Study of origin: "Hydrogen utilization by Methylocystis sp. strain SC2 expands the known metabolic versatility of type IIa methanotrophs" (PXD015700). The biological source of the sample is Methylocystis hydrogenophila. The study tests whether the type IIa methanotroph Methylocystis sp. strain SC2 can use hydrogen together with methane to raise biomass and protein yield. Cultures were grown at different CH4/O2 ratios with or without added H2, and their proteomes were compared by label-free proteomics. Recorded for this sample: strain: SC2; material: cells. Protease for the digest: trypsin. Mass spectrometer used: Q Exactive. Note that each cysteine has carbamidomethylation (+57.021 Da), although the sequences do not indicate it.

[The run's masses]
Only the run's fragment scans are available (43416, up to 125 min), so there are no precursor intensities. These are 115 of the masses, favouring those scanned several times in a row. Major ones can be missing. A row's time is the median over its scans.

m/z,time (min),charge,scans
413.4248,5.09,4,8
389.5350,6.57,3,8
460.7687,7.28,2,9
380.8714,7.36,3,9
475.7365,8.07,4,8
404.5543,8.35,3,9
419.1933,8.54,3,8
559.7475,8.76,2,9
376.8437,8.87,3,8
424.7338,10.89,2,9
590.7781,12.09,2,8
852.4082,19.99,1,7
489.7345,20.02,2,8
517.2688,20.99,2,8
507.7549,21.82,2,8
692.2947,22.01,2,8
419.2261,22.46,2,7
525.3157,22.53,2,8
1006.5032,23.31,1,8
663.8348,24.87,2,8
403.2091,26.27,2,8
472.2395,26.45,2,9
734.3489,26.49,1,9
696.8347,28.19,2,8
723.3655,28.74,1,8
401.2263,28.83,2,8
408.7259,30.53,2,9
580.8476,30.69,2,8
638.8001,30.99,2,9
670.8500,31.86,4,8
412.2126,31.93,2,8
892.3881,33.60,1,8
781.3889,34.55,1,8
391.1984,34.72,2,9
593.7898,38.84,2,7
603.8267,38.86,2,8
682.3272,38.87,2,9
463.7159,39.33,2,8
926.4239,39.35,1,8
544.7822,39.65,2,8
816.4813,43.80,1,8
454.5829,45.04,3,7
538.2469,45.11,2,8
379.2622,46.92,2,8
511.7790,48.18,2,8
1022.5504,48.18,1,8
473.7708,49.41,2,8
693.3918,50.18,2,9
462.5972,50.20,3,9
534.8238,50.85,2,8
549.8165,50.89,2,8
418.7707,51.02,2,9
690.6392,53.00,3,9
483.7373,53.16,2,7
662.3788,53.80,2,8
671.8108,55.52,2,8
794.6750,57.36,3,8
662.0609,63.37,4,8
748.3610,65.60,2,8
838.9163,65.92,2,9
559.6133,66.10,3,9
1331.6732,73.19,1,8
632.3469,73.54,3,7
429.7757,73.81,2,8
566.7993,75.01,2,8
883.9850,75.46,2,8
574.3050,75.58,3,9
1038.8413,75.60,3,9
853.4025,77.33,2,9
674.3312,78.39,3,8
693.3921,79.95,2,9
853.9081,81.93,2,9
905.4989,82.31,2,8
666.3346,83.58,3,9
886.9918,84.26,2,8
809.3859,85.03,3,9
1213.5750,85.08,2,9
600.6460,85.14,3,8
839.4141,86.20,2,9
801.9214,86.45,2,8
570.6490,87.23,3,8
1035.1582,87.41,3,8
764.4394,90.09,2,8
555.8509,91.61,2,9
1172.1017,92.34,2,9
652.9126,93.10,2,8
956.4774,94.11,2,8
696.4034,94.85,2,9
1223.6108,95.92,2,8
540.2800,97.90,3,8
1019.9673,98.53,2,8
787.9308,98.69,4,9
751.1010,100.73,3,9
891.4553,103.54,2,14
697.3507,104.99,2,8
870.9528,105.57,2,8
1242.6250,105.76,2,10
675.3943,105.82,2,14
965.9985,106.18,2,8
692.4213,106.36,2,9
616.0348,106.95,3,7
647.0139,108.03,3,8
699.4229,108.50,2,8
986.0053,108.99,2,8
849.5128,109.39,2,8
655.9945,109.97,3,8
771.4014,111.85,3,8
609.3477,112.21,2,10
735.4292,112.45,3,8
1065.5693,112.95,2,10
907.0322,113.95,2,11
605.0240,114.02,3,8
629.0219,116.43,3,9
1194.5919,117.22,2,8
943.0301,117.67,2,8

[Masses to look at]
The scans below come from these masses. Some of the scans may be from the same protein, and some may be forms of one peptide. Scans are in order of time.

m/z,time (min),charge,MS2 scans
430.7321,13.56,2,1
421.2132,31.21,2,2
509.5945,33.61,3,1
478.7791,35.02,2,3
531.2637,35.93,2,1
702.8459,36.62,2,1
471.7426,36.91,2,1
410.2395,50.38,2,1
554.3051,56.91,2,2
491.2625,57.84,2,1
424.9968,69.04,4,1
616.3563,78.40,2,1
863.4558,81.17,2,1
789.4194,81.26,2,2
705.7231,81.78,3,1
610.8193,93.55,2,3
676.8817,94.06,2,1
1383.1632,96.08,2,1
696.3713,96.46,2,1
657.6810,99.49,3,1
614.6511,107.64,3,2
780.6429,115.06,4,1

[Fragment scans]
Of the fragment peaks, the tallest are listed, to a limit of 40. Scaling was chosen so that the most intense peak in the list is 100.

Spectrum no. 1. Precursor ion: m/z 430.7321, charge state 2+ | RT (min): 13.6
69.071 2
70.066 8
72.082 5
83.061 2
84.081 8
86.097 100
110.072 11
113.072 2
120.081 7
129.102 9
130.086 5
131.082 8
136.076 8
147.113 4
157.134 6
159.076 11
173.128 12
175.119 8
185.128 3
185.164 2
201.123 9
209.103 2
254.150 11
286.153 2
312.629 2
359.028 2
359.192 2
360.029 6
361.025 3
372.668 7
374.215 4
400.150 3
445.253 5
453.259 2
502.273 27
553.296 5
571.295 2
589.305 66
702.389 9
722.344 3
Top candidate: ASISGAAQR - 0.50; alternatively ASLSGAAQR - 0.50
Ion assignments under the best match: 86.10: Imm-L/I; 589.31: y6; 502.27: y5; 173.13: int SI-CO; 159.08: b2; 254.15: b3-H2O; 201.12: int SI; 702.39: y7; 131.08: a2; 175.12: y1; 445.25: y4; 374.22: y3; 359.19: b4; 571.30: y6-H2O; 286.15: y2-NH3

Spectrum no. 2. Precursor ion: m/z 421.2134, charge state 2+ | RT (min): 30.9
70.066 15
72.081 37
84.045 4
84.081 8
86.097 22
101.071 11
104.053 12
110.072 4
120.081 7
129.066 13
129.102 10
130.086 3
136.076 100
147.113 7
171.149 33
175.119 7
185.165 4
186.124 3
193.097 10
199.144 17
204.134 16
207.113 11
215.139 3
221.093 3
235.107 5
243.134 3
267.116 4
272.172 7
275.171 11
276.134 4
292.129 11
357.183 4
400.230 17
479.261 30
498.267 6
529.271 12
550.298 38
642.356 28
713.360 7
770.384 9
Top candidate: AGYAGFAGK - 0.99
Ion assignments: 136.08: Imm-Y; 550.30: y6; 479.26: y5; 204.13: y2; 129.07: b2; 101.07: a2; 292.13: b3; 275.17: y3; 207.11: int YA-CO; 193.10: int GY-CO; 129.10: y1-H2O; 770.38: y8; 84.08: Imm-K-NH3; 147.11: y1; 120.08: Imm-F; 713.36: y7; 235.11: int YA; 276.13: int AGF; 357.18: y7²⁺; 130.09: y1-NH3; 221.09: int GY; 186.12: y2-H2O

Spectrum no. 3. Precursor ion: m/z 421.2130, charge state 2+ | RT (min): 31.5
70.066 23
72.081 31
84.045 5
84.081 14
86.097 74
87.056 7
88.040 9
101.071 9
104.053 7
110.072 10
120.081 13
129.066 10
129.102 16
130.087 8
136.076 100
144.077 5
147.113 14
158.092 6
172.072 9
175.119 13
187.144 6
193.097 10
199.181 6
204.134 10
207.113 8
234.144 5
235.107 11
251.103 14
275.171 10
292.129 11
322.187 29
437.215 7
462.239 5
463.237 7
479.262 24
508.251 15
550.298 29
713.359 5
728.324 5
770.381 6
The same precursor as scan 2. Recurring here: that scan's b3, y1, y2, y3, y5, y6, y7 and y8.
Top candidate: AGYAGFAGK - 0.99
Ion assignments: 136.08: Imm-Y; 550.30: y6; 479.26: y5; 129.10: y1-H2O; 84.08: Imm-K-NH3; 147.11: y1; 120.08: Imm-F; 292.13: b3; 235.11: int YA; 129.07: b2; 275.17: y3; 204.13: y2; 101.07: a2; 130.09: y1-NH3; 207.11: int YA-CO; 770.38: y8; 462.24: y5-NH3; 713.36: y7

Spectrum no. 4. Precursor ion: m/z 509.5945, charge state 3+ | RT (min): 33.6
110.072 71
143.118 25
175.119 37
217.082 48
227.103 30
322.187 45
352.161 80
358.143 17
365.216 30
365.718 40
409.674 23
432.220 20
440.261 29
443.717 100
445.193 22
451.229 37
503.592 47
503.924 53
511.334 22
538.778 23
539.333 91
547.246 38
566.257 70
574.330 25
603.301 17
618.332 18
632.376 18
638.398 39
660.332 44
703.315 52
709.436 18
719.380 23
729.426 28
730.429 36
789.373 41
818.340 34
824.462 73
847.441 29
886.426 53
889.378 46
Top candidate: RPVSVVADHDEFR - 0.99
Ion assignments: 539.33: b5; 352.16: y5²⁺; 824.46: b8; 110.07: Imm-H; 566.26: y4; 503.92: precursor-NH3³⁺; 703.32: y5; 503.59: precursor-H2O³⁺; 889.38: y7; 322.19: y2; 638.40: b6; 175.12: y1; 451.23: y3; 818.34: y6; 440.26: b4; 409.67: y6²⁺; 538.78: b10²⁺; 511.33: a5; 445.19: y7²⁺; 709.44: b7; 603.30: b11²⁺

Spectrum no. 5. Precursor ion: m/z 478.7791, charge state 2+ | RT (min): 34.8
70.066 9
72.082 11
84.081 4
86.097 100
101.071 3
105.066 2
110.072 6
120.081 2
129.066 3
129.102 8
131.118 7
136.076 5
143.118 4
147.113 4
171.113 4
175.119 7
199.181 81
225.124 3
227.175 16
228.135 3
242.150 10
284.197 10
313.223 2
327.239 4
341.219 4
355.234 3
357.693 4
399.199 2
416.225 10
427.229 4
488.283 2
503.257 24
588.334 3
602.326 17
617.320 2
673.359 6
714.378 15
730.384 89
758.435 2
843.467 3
Top candidate: LIGAVSPSGR - 0.99
Ion assignments: 86.10: Imm-L/I; 730.38: y8; 199.18: a2; 503.26: y5; 602.33: y6; 227.18: b2; 72.08: Imm-V; 284.20: b3; 242.15: int IGA; 416.23: y4; 70.07: Imm-P; 175.12: y1; 673.36: y7; 171.11: int IG; 143.12: int IG-CO; 327.24: a4; 341.22: int IGAV; 101.07: int GA-CO; 355.23: b4; 843.47: y9; 129.07: int GA; 228.14: int GAV; 399.20: y4-NH3

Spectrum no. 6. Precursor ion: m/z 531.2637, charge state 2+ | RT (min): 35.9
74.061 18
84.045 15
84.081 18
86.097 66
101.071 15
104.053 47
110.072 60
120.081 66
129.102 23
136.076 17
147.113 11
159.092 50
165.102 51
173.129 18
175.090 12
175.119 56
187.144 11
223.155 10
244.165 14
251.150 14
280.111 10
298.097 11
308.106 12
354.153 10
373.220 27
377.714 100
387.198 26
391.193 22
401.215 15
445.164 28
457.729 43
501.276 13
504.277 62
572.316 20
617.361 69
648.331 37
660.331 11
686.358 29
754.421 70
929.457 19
Top candidate: FCHLLSER - 0.99
Ion assignments: 377.71: y6²⁺; 754.42: y6; 617.36: y5; 120.08: Imm-F; 86.10: Imm-L/I; 504.28: y4; 110.07: Imm-H; 175.12: y1; 457.73: y7²⁺; 445.16: b3; 391.19: y3; 84.05: Imm-E-H2O; 251.15: int HL; 308.11: b2; 298.10: int CH; 280.11: a2; 223.16: int HL-CO

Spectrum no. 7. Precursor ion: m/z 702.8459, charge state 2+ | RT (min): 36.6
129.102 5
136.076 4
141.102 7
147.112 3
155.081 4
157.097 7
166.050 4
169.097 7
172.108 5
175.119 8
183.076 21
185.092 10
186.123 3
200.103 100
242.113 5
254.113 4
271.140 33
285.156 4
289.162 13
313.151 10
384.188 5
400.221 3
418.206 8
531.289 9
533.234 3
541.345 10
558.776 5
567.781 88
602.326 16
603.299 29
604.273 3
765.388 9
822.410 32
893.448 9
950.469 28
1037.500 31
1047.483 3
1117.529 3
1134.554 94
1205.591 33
Top candidate: AQAPSGAGYALENR - 0.99
Ion assignments: 200.10: b2; 1134.55: y11; 567.78: y11²⁺; 271.14: b3; 1205.59: y12; 822.41: y7; 1037.50: y10; 603.30: y12²⁺; 950.47: y9; 183.08: b2-NH3; 602.33: y5; 289.16: y2; 313.15: int APSG; 185.09: int PS; 893.45: y8; 765.39: y6; 531.29: y4; 175.12: y1; 418.21: y3; 157.10: int PS-CO; 169.10: int AP; 141.10: int AP-CO; 172.11: a2; 384.19: int QAPS; 242.11: int PSG; 558.78: y11-H2O²⁺; 136.08: Imm-Y; 254.11: b3-NH3; 1117.53: y11-NH3; 533.23: int PSGAGY

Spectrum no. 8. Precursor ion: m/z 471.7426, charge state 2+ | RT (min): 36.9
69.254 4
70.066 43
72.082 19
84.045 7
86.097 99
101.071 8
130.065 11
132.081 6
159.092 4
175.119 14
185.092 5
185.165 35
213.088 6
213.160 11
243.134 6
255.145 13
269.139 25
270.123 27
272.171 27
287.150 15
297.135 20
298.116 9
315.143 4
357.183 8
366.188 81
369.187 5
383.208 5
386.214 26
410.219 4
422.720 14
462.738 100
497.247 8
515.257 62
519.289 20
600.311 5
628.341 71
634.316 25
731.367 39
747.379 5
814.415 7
Top candidate: QWIENPR - 0.99
Ion assignments: 462.74: precursor-H2O²⁺; 86.10: Imm-L/I; 628.34: y5; 515.26: y4; 70.07: Imm-P; 272.17: y2; 386.21: y3; 297.14: b2-H2O; 287.15: a2; 175.12: y1; 255.15: y2-NH3; 298.12: b2-NH3; 497.25: y4-H2O; 101.07: a1; 84.05: Imm-E-H2O; 814.42: y6; 243.13: int IE; 369.19: y3-NH3; 315.14: b2; 159.09: Imm-W; 410.22: b3-H2O

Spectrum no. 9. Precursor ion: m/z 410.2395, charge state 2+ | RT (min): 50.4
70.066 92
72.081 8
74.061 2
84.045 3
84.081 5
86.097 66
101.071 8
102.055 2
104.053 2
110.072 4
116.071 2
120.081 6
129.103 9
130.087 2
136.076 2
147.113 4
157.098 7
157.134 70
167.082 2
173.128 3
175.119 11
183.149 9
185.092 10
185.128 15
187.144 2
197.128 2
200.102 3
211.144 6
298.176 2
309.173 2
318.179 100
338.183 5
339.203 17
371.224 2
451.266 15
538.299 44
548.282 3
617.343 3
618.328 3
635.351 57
Top candidate: ALPSLYR - 0.99
Ion assignments: 318.18: y5²⁺; 70.07: Imm-P; 157.13: a2; 86.10: Imm-L/I; 635.35: y5; 538.30: y4; 185.13: b2; 451.27: y3; 175.12: y1; 185.09: int PS; 183.15: int LP-CO; 157.10: int PS-CO; 211.14: int LP; 338.18: y2; 618.33: y5-NH3; 617.34: y5-H2O; 298.18: int LPS; 167.08: int PS-H2O; 136.08: Imm-Y; 309.17: y5-H2O²⁺

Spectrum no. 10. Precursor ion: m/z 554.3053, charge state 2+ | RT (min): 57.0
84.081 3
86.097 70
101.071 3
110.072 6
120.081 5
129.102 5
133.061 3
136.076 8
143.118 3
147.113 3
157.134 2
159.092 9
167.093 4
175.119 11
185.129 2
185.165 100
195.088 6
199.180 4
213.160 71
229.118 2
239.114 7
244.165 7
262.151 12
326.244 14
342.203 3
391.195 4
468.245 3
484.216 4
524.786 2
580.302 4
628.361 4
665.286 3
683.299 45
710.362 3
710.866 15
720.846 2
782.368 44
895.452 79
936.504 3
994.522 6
Top candidate: LVLVEYESR - 0.99
Ion assignments: 185.17: a2; 895.45: y7; 213.16: b2; 86.10: Imm-L/I; 683.30: y5; 782.37: y6; 326.24: b3; 262.15: y2; 175.12: y1; 136.08: Imm-Y; 994.52: y8; 391.20: y3; 665.29: y5-H2O; 342.20: int LVE; 229.12: int VE

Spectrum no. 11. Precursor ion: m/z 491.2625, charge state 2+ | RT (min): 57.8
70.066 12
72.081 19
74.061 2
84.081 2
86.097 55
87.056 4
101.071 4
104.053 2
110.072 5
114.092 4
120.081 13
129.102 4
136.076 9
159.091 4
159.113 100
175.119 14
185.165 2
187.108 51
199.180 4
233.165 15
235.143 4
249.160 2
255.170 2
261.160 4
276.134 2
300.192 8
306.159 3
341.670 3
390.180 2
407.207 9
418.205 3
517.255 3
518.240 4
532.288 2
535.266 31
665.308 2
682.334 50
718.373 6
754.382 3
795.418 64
Top candidate: SVLFQAM(ox)R(me) - 0.40; alternatively other - 0.60
Ion assignments: 159.11: a2; 795.42: y6; 86.10: Imm-L/I; 187.11: b2; 682.33: y5; 535.27: y4; 72.08: Imm-V; 233.17: int LF-CO; 120.08: Imm-F; 407.21: y3; 300.19: b3; 518.24: y4-NH3; 261.16: int LF; 101.07: Imm-Q; 517.26: y4-H2O; 341.67: y5²⁺; 104.05: Imm-M; 390.18: y3-NH3; 665.31: y5-NH3; 276.13: int FQ

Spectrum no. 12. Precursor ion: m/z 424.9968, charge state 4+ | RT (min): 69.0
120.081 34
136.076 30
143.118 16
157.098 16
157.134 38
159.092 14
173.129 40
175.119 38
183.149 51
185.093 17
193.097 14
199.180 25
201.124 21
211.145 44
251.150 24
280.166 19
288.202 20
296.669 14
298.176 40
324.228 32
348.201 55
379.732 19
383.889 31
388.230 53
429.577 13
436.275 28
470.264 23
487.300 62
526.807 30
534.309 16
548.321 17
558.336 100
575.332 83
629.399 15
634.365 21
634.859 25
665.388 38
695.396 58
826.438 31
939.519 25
Top candidate: PSIIHPLLMHAVNVR - 0.99
Ion assignments: 558.34: y5; 575.33: y10²⁺; 487.30: y4; 695.40: y6; 348.20: y6²⁺; 388.23: y3; 183.15: int PL-CO; 211.15: int PL; 173.13: int SI-CO; 298.18: b3; 175.12: y1; 324.23: int PLL; 826.44: y7; 383.89: y10³⁺; 526.81: y9²⁺; 436.28: b8²⁺; 939.52: y8; 251.15: int IH; 470.26: y8²⁺; 201.12: int SI; 379.73: b7²⁺; 280.17: b3-H2O; 185.09: b2; 548.32: b5; 157.10: a2; 429.58: y11³⁺

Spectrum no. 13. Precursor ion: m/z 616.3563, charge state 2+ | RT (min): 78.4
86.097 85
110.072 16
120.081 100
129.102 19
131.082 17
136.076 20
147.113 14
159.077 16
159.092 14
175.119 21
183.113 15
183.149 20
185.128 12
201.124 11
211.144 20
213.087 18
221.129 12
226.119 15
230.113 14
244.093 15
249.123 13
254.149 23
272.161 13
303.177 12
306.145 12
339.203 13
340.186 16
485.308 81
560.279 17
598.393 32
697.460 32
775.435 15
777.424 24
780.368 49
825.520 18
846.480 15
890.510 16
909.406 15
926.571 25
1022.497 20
Top candidate: no peptide assigned

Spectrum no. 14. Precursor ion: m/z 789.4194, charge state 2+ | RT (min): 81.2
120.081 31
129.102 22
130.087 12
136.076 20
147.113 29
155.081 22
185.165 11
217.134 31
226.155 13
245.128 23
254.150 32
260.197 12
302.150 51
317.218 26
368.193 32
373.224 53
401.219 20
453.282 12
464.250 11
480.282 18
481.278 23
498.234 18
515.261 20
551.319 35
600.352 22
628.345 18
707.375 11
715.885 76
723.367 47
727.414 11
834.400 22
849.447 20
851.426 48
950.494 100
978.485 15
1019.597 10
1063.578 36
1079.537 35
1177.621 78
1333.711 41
Top candidate: FPGVNIVQGDAYGLK - 0.99
Ion assignments: 950.49: y9; 1177.62: y11; 715.89: y14²⁺; 373.22: a4; 302.15: b3; 851.43: y8; 723.37: y7; 1333.71: y13; 1063.58: y10; 551.32: y5; 368.19: int PGVN; 254.15: int PGV; 120.08: Imm-F; 217.13: a2; 147.11: y1; 317.22: y3; 245.13: b2; 481.28: int PGVNI; 834.40: y8-NH3; 155.08: int PG; 129.10: y1-H2O; 600.35: a6; 136.08: Imm-Y; 401.22: b4; 515.26: b5; 628.35: b6; 498.23: b5-NH3; 480.28: y4; 130.09: y1-NH3; 260.20: y2; 707.38: y14-NH3²⁺; 727.41: b7

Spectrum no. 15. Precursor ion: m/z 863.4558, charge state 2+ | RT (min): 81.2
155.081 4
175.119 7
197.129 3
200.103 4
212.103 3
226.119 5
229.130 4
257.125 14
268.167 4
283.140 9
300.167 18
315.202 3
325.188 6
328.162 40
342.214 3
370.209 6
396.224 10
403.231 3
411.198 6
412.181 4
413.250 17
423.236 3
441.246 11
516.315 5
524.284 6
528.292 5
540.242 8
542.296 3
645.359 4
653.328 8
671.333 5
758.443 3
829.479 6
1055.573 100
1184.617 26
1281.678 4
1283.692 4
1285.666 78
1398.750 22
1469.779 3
Top candidate: AGAGAITEPEALEIVER - 0.99
Ion assignments: 1055.57: y9; 1285.67: y11; 328.16: b5; 1184.62: y10; 1398.75: y12; 300.17: a5; 413.25: a6; 257.13: b4; 441.25: b6; 653.33: b8-H2O; 175.12: y1; 524.28: b7-H2O; 829.48: y7; 528.29: y9²⁺; 671.33: b8; 516.32: y4; 645.36: y5; 229.13: a4; 200.10: b3; 423.24: b6-H2O; 758.44: y6; 403.23: y3; 542.30: b7; 1469.78: y13

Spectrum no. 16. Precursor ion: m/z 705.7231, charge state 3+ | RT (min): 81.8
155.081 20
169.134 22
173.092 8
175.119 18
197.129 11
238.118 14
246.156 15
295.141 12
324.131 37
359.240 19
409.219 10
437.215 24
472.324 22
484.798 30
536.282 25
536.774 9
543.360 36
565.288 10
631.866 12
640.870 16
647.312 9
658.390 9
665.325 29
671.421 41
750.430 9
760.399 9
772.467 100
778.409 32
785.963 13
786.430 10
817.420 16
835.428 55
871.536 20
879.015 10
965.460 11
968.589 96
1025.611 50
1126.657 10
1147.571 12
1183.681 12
Top candidate: EGHIVELGPGTGPVTQALLAR - 0.99
Ion assignments: 772.47: y7; 968.59: y9; 835.43: b8; 1025.61: y10; 671.42: y6; 324.13: b3; 543.36: y5; 778.41: b7; 484.80: y9²⁺; 665.33: b6; 536.28: b5; 437.22: b4; 472.32: y4; 169.13: int PV-CO; 155.08: int GP; 871.54: y8; 359.24: y3; 175.12: y1; 817.42: b8-H2O; 640.87: y13²⁺; 246.16: y2; 1147.57: b12; 1183.68: y12; 631.87: y13-H2O²⁺; 197.13: int PV; 409.22: a4; 1126.66: y11; 565.29: b12-H2O²⁺; 647.31: b6-H2O; 536.77: b11-H2O²⁺; 760.40: b7-H2O

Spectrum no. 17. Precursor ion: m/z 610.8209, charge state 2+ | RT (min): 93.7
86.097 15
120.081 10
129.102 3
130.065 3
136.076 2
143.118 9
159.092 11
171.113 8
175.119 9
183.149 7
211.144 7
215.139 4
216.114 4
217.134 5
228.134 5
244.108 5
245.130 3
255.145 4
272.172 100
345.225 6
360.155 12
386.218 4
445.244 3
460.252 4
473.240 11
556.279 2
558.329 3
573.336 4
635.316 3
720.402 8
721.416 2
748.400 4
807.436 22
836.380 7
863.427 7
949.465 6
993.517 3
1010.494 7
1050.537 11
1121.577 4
Top candidate: VAGWSFIDLGR - 0.90
Ion assignments: 807.44: y7; 86.10: Imm-L/I; 1050.54: y9; 159.09: Imm-W; 120.08: Imm-F; 175.12: y1; 143.12: a2; 171.11: b2; 720.40: y6; 345.23: y3; 228.13: b3; 573.34: y5; 1121.58: y10; 460.25: y4; 993.52: y8

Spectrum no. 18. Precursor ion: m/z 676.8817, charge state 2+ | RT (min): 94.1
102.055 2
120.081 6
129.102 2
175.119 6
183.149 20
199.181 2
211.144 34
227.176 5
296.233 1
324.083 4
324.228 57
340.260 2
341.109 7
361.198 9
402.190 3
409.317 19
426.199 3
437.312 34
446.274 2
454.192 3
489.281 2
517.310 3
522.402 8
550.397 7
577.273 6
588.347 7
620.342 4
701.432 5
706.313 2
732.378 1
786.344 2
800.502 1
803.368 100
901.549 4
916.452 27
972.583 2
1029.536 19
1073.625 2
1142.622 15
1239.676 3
Top candidate: LPLLIPESEWR - 0.99
Ion assignments: 803.37: y6; 324.23: b3; 437.31: b4; 211.14: b2; 916.45: y7; 183.15: a2; 1029.54: y8; 409.32: a4; 1142.62: y9; 361.20: y2; 522.40: a5; 550.40: b5; 175.12: y1; 577.27: y4; 227.18: int LL; 620.34: y10²⁺; 1239.68: y10; 402.19: y6²⁺; 199.18: int LL-CO; 786.34: y6-NH3; 706.31: y5; 340.26: int LLI; 102.06: Imm-E; 296.23: a3

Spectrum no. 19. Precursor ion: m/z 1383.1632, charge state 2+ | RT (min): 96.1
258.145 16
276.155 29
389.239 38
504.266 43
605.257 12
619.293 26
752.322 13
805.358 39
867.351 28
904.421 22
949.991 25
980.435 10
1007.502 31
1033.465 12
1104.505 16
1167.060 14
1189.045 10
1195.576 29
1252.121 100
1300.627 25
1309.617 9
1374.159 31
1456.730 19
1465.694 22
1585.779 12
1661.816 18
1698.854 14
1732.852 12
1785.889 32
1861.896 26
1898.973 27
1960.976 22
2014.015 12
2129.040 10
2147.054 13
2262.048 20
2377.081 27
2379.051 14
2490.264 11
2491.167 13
Top candidate: no reliable match

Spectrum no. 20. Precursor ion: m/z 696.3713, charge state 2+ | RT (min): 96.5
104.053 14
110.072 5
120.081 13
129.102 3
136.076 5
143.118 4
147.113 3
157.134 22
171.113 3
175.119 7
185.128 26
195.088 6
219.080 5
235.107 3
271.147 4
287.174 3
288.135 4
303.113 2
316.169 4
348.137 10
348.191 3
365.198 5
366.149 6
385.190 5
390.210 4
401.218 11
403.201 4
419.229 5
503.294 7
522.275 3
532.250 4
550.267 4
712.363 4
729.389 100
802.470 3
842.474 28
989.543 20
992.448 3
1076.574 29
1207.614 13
Top candidate: ALMSFLPELSQR - 0.99
Ion assignments: 729.39: y6; 1076.57: y9; 842.47: y7; 185.13: b2; 157.13: a2; 989.54: y8; 104.05: Imm-M; 1207.61: y10; 120.08: Imm-F; 348.14: int MSF-H2O; 175.12: y1; 503.29: y4; 366.15: int MSF; 385.19: b4-H2O; 365.20: y6²⁺; 219.08: int MS; 316.17: b3; 390.21: y3; 403.20: b4; 550.27: b5; 712.36: y6-NH3; 235.11: int SF; 348.19: int SFL; 522.28: a5

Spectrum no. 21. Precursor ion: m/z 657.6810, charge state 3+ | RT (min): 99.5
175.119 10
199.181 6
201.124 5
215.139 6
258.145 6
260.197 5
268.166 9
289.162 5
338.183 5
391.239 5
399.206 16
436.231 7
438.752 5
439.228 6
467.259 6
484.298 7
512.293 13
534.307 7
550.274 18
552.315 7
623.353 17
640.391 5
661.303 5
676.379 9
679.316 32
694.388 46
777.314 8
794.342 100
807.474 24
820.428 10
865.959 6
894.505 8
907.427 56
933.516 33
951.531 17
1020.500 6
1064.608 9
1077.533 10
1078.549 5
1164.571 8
Top candidate: SLHTLAALSGLIDENFNR - 0.99
Ion assignments: 794.34: y6; 907.43: y7; 694.39: b7; 933.52: b10-H2O; 679.32: y5; 807.47: b8; 550.27: y4; 623.35: b6; 951.53: b10; 1077.53: y9; 175.12: y1; 1064.61: b11; 676.38: b7-H2O; 1164.57: y10; 894.51: b9; 777.31: y6-NH3; 436.23: y3; 534.31: b5-H2O; 552.32: b5; 439.23: b4; 258.15: int LSG; 467.26: b10-H2O²⁺; 215.14: int TL; 289.16: y2; 438.75: b9-H2O²⁺; 201.12: b2; 338.18: b3; 661.30: y5-H2O

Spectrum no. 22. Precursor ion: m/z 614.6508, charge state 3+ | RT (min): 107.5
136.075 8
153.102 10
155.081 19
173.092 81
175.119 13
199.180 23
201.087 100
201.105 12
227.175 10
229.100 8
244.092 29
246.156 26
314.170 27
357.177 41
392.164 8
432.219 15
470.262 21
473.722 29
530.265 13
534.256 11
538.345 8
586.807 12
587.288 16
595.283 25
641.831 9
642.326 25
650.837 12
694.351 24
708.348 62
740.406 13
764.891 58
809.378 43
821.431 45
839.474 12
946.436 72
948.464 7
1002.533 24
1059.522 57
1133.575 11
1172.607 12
Top candidate: AELLDQILHDVYGEAR - 0.99
Ion assignments: 201.09: b2; 173.09: a2; 946.44: y8; 708.35: y12²⁺; 764.89: y13²⁺; 1059.52: y9; 821.43: y14²⁺; 809.38: y7; 357.18: int LDQ; 473.72: y8²⁺; 244.09: int DQ; 314.17: b3; 246.16: y2; 595.28: y5; 642.33: y11-NH3²⁺; 694.35: y6; 199.18: int LL-CO; 470.26: int LLDQ; 432.22: y4; 175.12: y1; 530.27: y9²⁺; 1172.61: y10; 586.81: y10²⁺; 650.84: y11²⁺; 227.18: int LL; 641.83: y11-H2O²⁺; 136.08: Imm-Y

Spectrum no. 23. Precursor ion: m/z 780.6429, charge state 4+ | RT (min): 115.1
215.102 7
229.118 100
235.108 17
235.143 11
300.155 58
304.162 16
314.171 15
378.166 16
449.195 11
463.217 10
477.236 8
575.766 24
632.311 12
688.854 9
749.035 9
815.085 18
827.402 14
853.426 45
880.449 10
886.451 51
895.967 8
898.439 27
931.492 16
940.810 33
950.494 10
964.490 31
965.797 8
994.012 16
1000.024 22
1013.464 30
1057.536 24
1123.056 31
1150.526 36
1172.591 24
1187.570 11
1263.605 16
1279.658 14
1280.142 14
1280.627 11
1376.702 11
Top candidate: DLAYVDVVMDHATSLILLHDAGHSLEER - 0.99
Ion assignments: 229.12: b2; 300.16: b3; 886.45: y24³⁺; 853.43: y23³⁺; 1150.53: y10; 940.81: y25³⁺; 964.49: y26³⁺; 1123.06: y20²⁺; 1013.46: y9; 898.44: y8; 1057.54: y19²⁺; 575.77: y10²⁺; 1172.59: y21²⁺; 1000.02: y18²⁺; 815.09: y22³⁺; 235.11: int AY; 1263.61: y11; 378.17: int YVD; 304.16: y2; 931.49: y17²⁺; 314.17: int VDV; 827.40: y7; 632.31: y11²⁺; 1376.70: y12; 463.22: b4; 688.85: y12²⁺; 749.04: y20³⁺; 895.97: y16²⁺; 477.24: int YVDV; 215.10: int VD

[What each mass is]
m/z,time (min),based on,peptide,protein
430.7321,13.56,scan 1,ASISGAAQR (I or L uncertain),Circularly permuted type 2 ATP-grasp protein (A0ABX6EMB2)
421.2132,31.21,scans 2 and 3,AGYAGFAGK,Phospholipid methyltransferase (A0A3G8M0E4)
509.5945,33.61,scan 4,RPVSVVADHDEFR,nadK
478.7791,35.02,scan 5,LIGAVSPSGR,Phospholipid methyltransferase (A0A3G8M0E4)
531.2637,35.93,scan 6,FCHLLSER,a variant or close relative of Phospholipid methyltransferase (A0A3G8M0E4)
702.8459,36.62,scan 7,AQAPSGAGYALENR,Circularly permuted type 2 ATP-grasp protein (A0ABX6EMB2)
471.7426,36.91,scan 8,QWIENPR,Phospholipid methyltransferase (A0A3G8M0E4)
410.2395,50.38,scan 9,ALPSLYR,Circularly permuted type 2 ATP-grasp protein (A0ABX6EMB2)
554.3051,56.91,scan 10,LVLVEYESR,Phospholipid methyltransferase (A0A3G8M0E4)
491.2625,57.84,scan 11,SVLFQAM(ox)R(me) (only a guess),"Circularly permuted type 2 ATP-grasp protein (A0ABX6EMB2), if the peptide is right"
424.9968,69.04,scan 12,PSIIHPLLMHAVNVR,nadK
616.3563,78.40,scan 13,no label,-
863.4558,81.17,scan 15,AGAGAITEPEALEIVER,Circularly permuted type 2 ATP-grasp protein (A0ABX6EMB2)
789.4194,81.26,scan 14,FPGVNIVQGDAYGLK,Phospholipid methyltransferase (A0A3G8M0E4)
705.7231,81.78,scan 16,EGHIVELGPGTGPVTQALLAR,Phospholipid methyltransferase (A0A3G8M0E4)
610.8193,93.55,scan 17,VAGWSFIDLGR,Circularly permuted type 2 ATP-grasp protein (A0ABX6EMB2)
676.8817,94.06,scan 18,LPLLIPESEWR,Circularly permuted type 2 ATP-grasp protein (A0ABX6EMB2)
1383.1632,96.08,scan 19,no label,-
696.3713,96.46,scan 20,ALMSFLPELSQR,Circularly permuted type 2 ATP-grasp protein (A0ABX6EMB2)
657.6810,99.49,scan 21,SLHTLAALSGLIDENFNR,Circularly permuted type 2 ATP-grasp protein (A0ABX6EMB2)
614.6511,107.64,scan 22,AELLDQILHDVYGEAR,Circularly permuted type 2 ATP-grasp protein (A0ABX6EMB2)
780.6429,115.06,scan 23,DLAYVDVVMDHATSLILLHDAGHSLEER,nadK

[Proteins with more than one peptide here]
- Scans 1, 7, 9, 15, 17, 18, 20, 21 and 22: 9 peptides of Circularly permuted type 2 ATP-grasp protein (F7D13_13610, A0ABX6EMB2, Methylocystis rosea). These scans cover residues 87-97, 107-122, 177-190, 196-202, 218-226, 333-344 and 636-681 of its 831 residues. Scan 11 may belong here too.
- Scans 2, 3, 5, 6, 8, 10, 14 and 16: 7 peptides of Phospholipid methyltransferase (EHO51_00845, A0A3G8M0E4, Methylocystis rosea) or of its close relatives.
- Scans 4, 12 and 23: 3 peptides of NAD kinase (nadK, A0A3G8M4N8, Methylocystis rosea). These scans cover residues 102-116 and 219-259 of its 267 residues.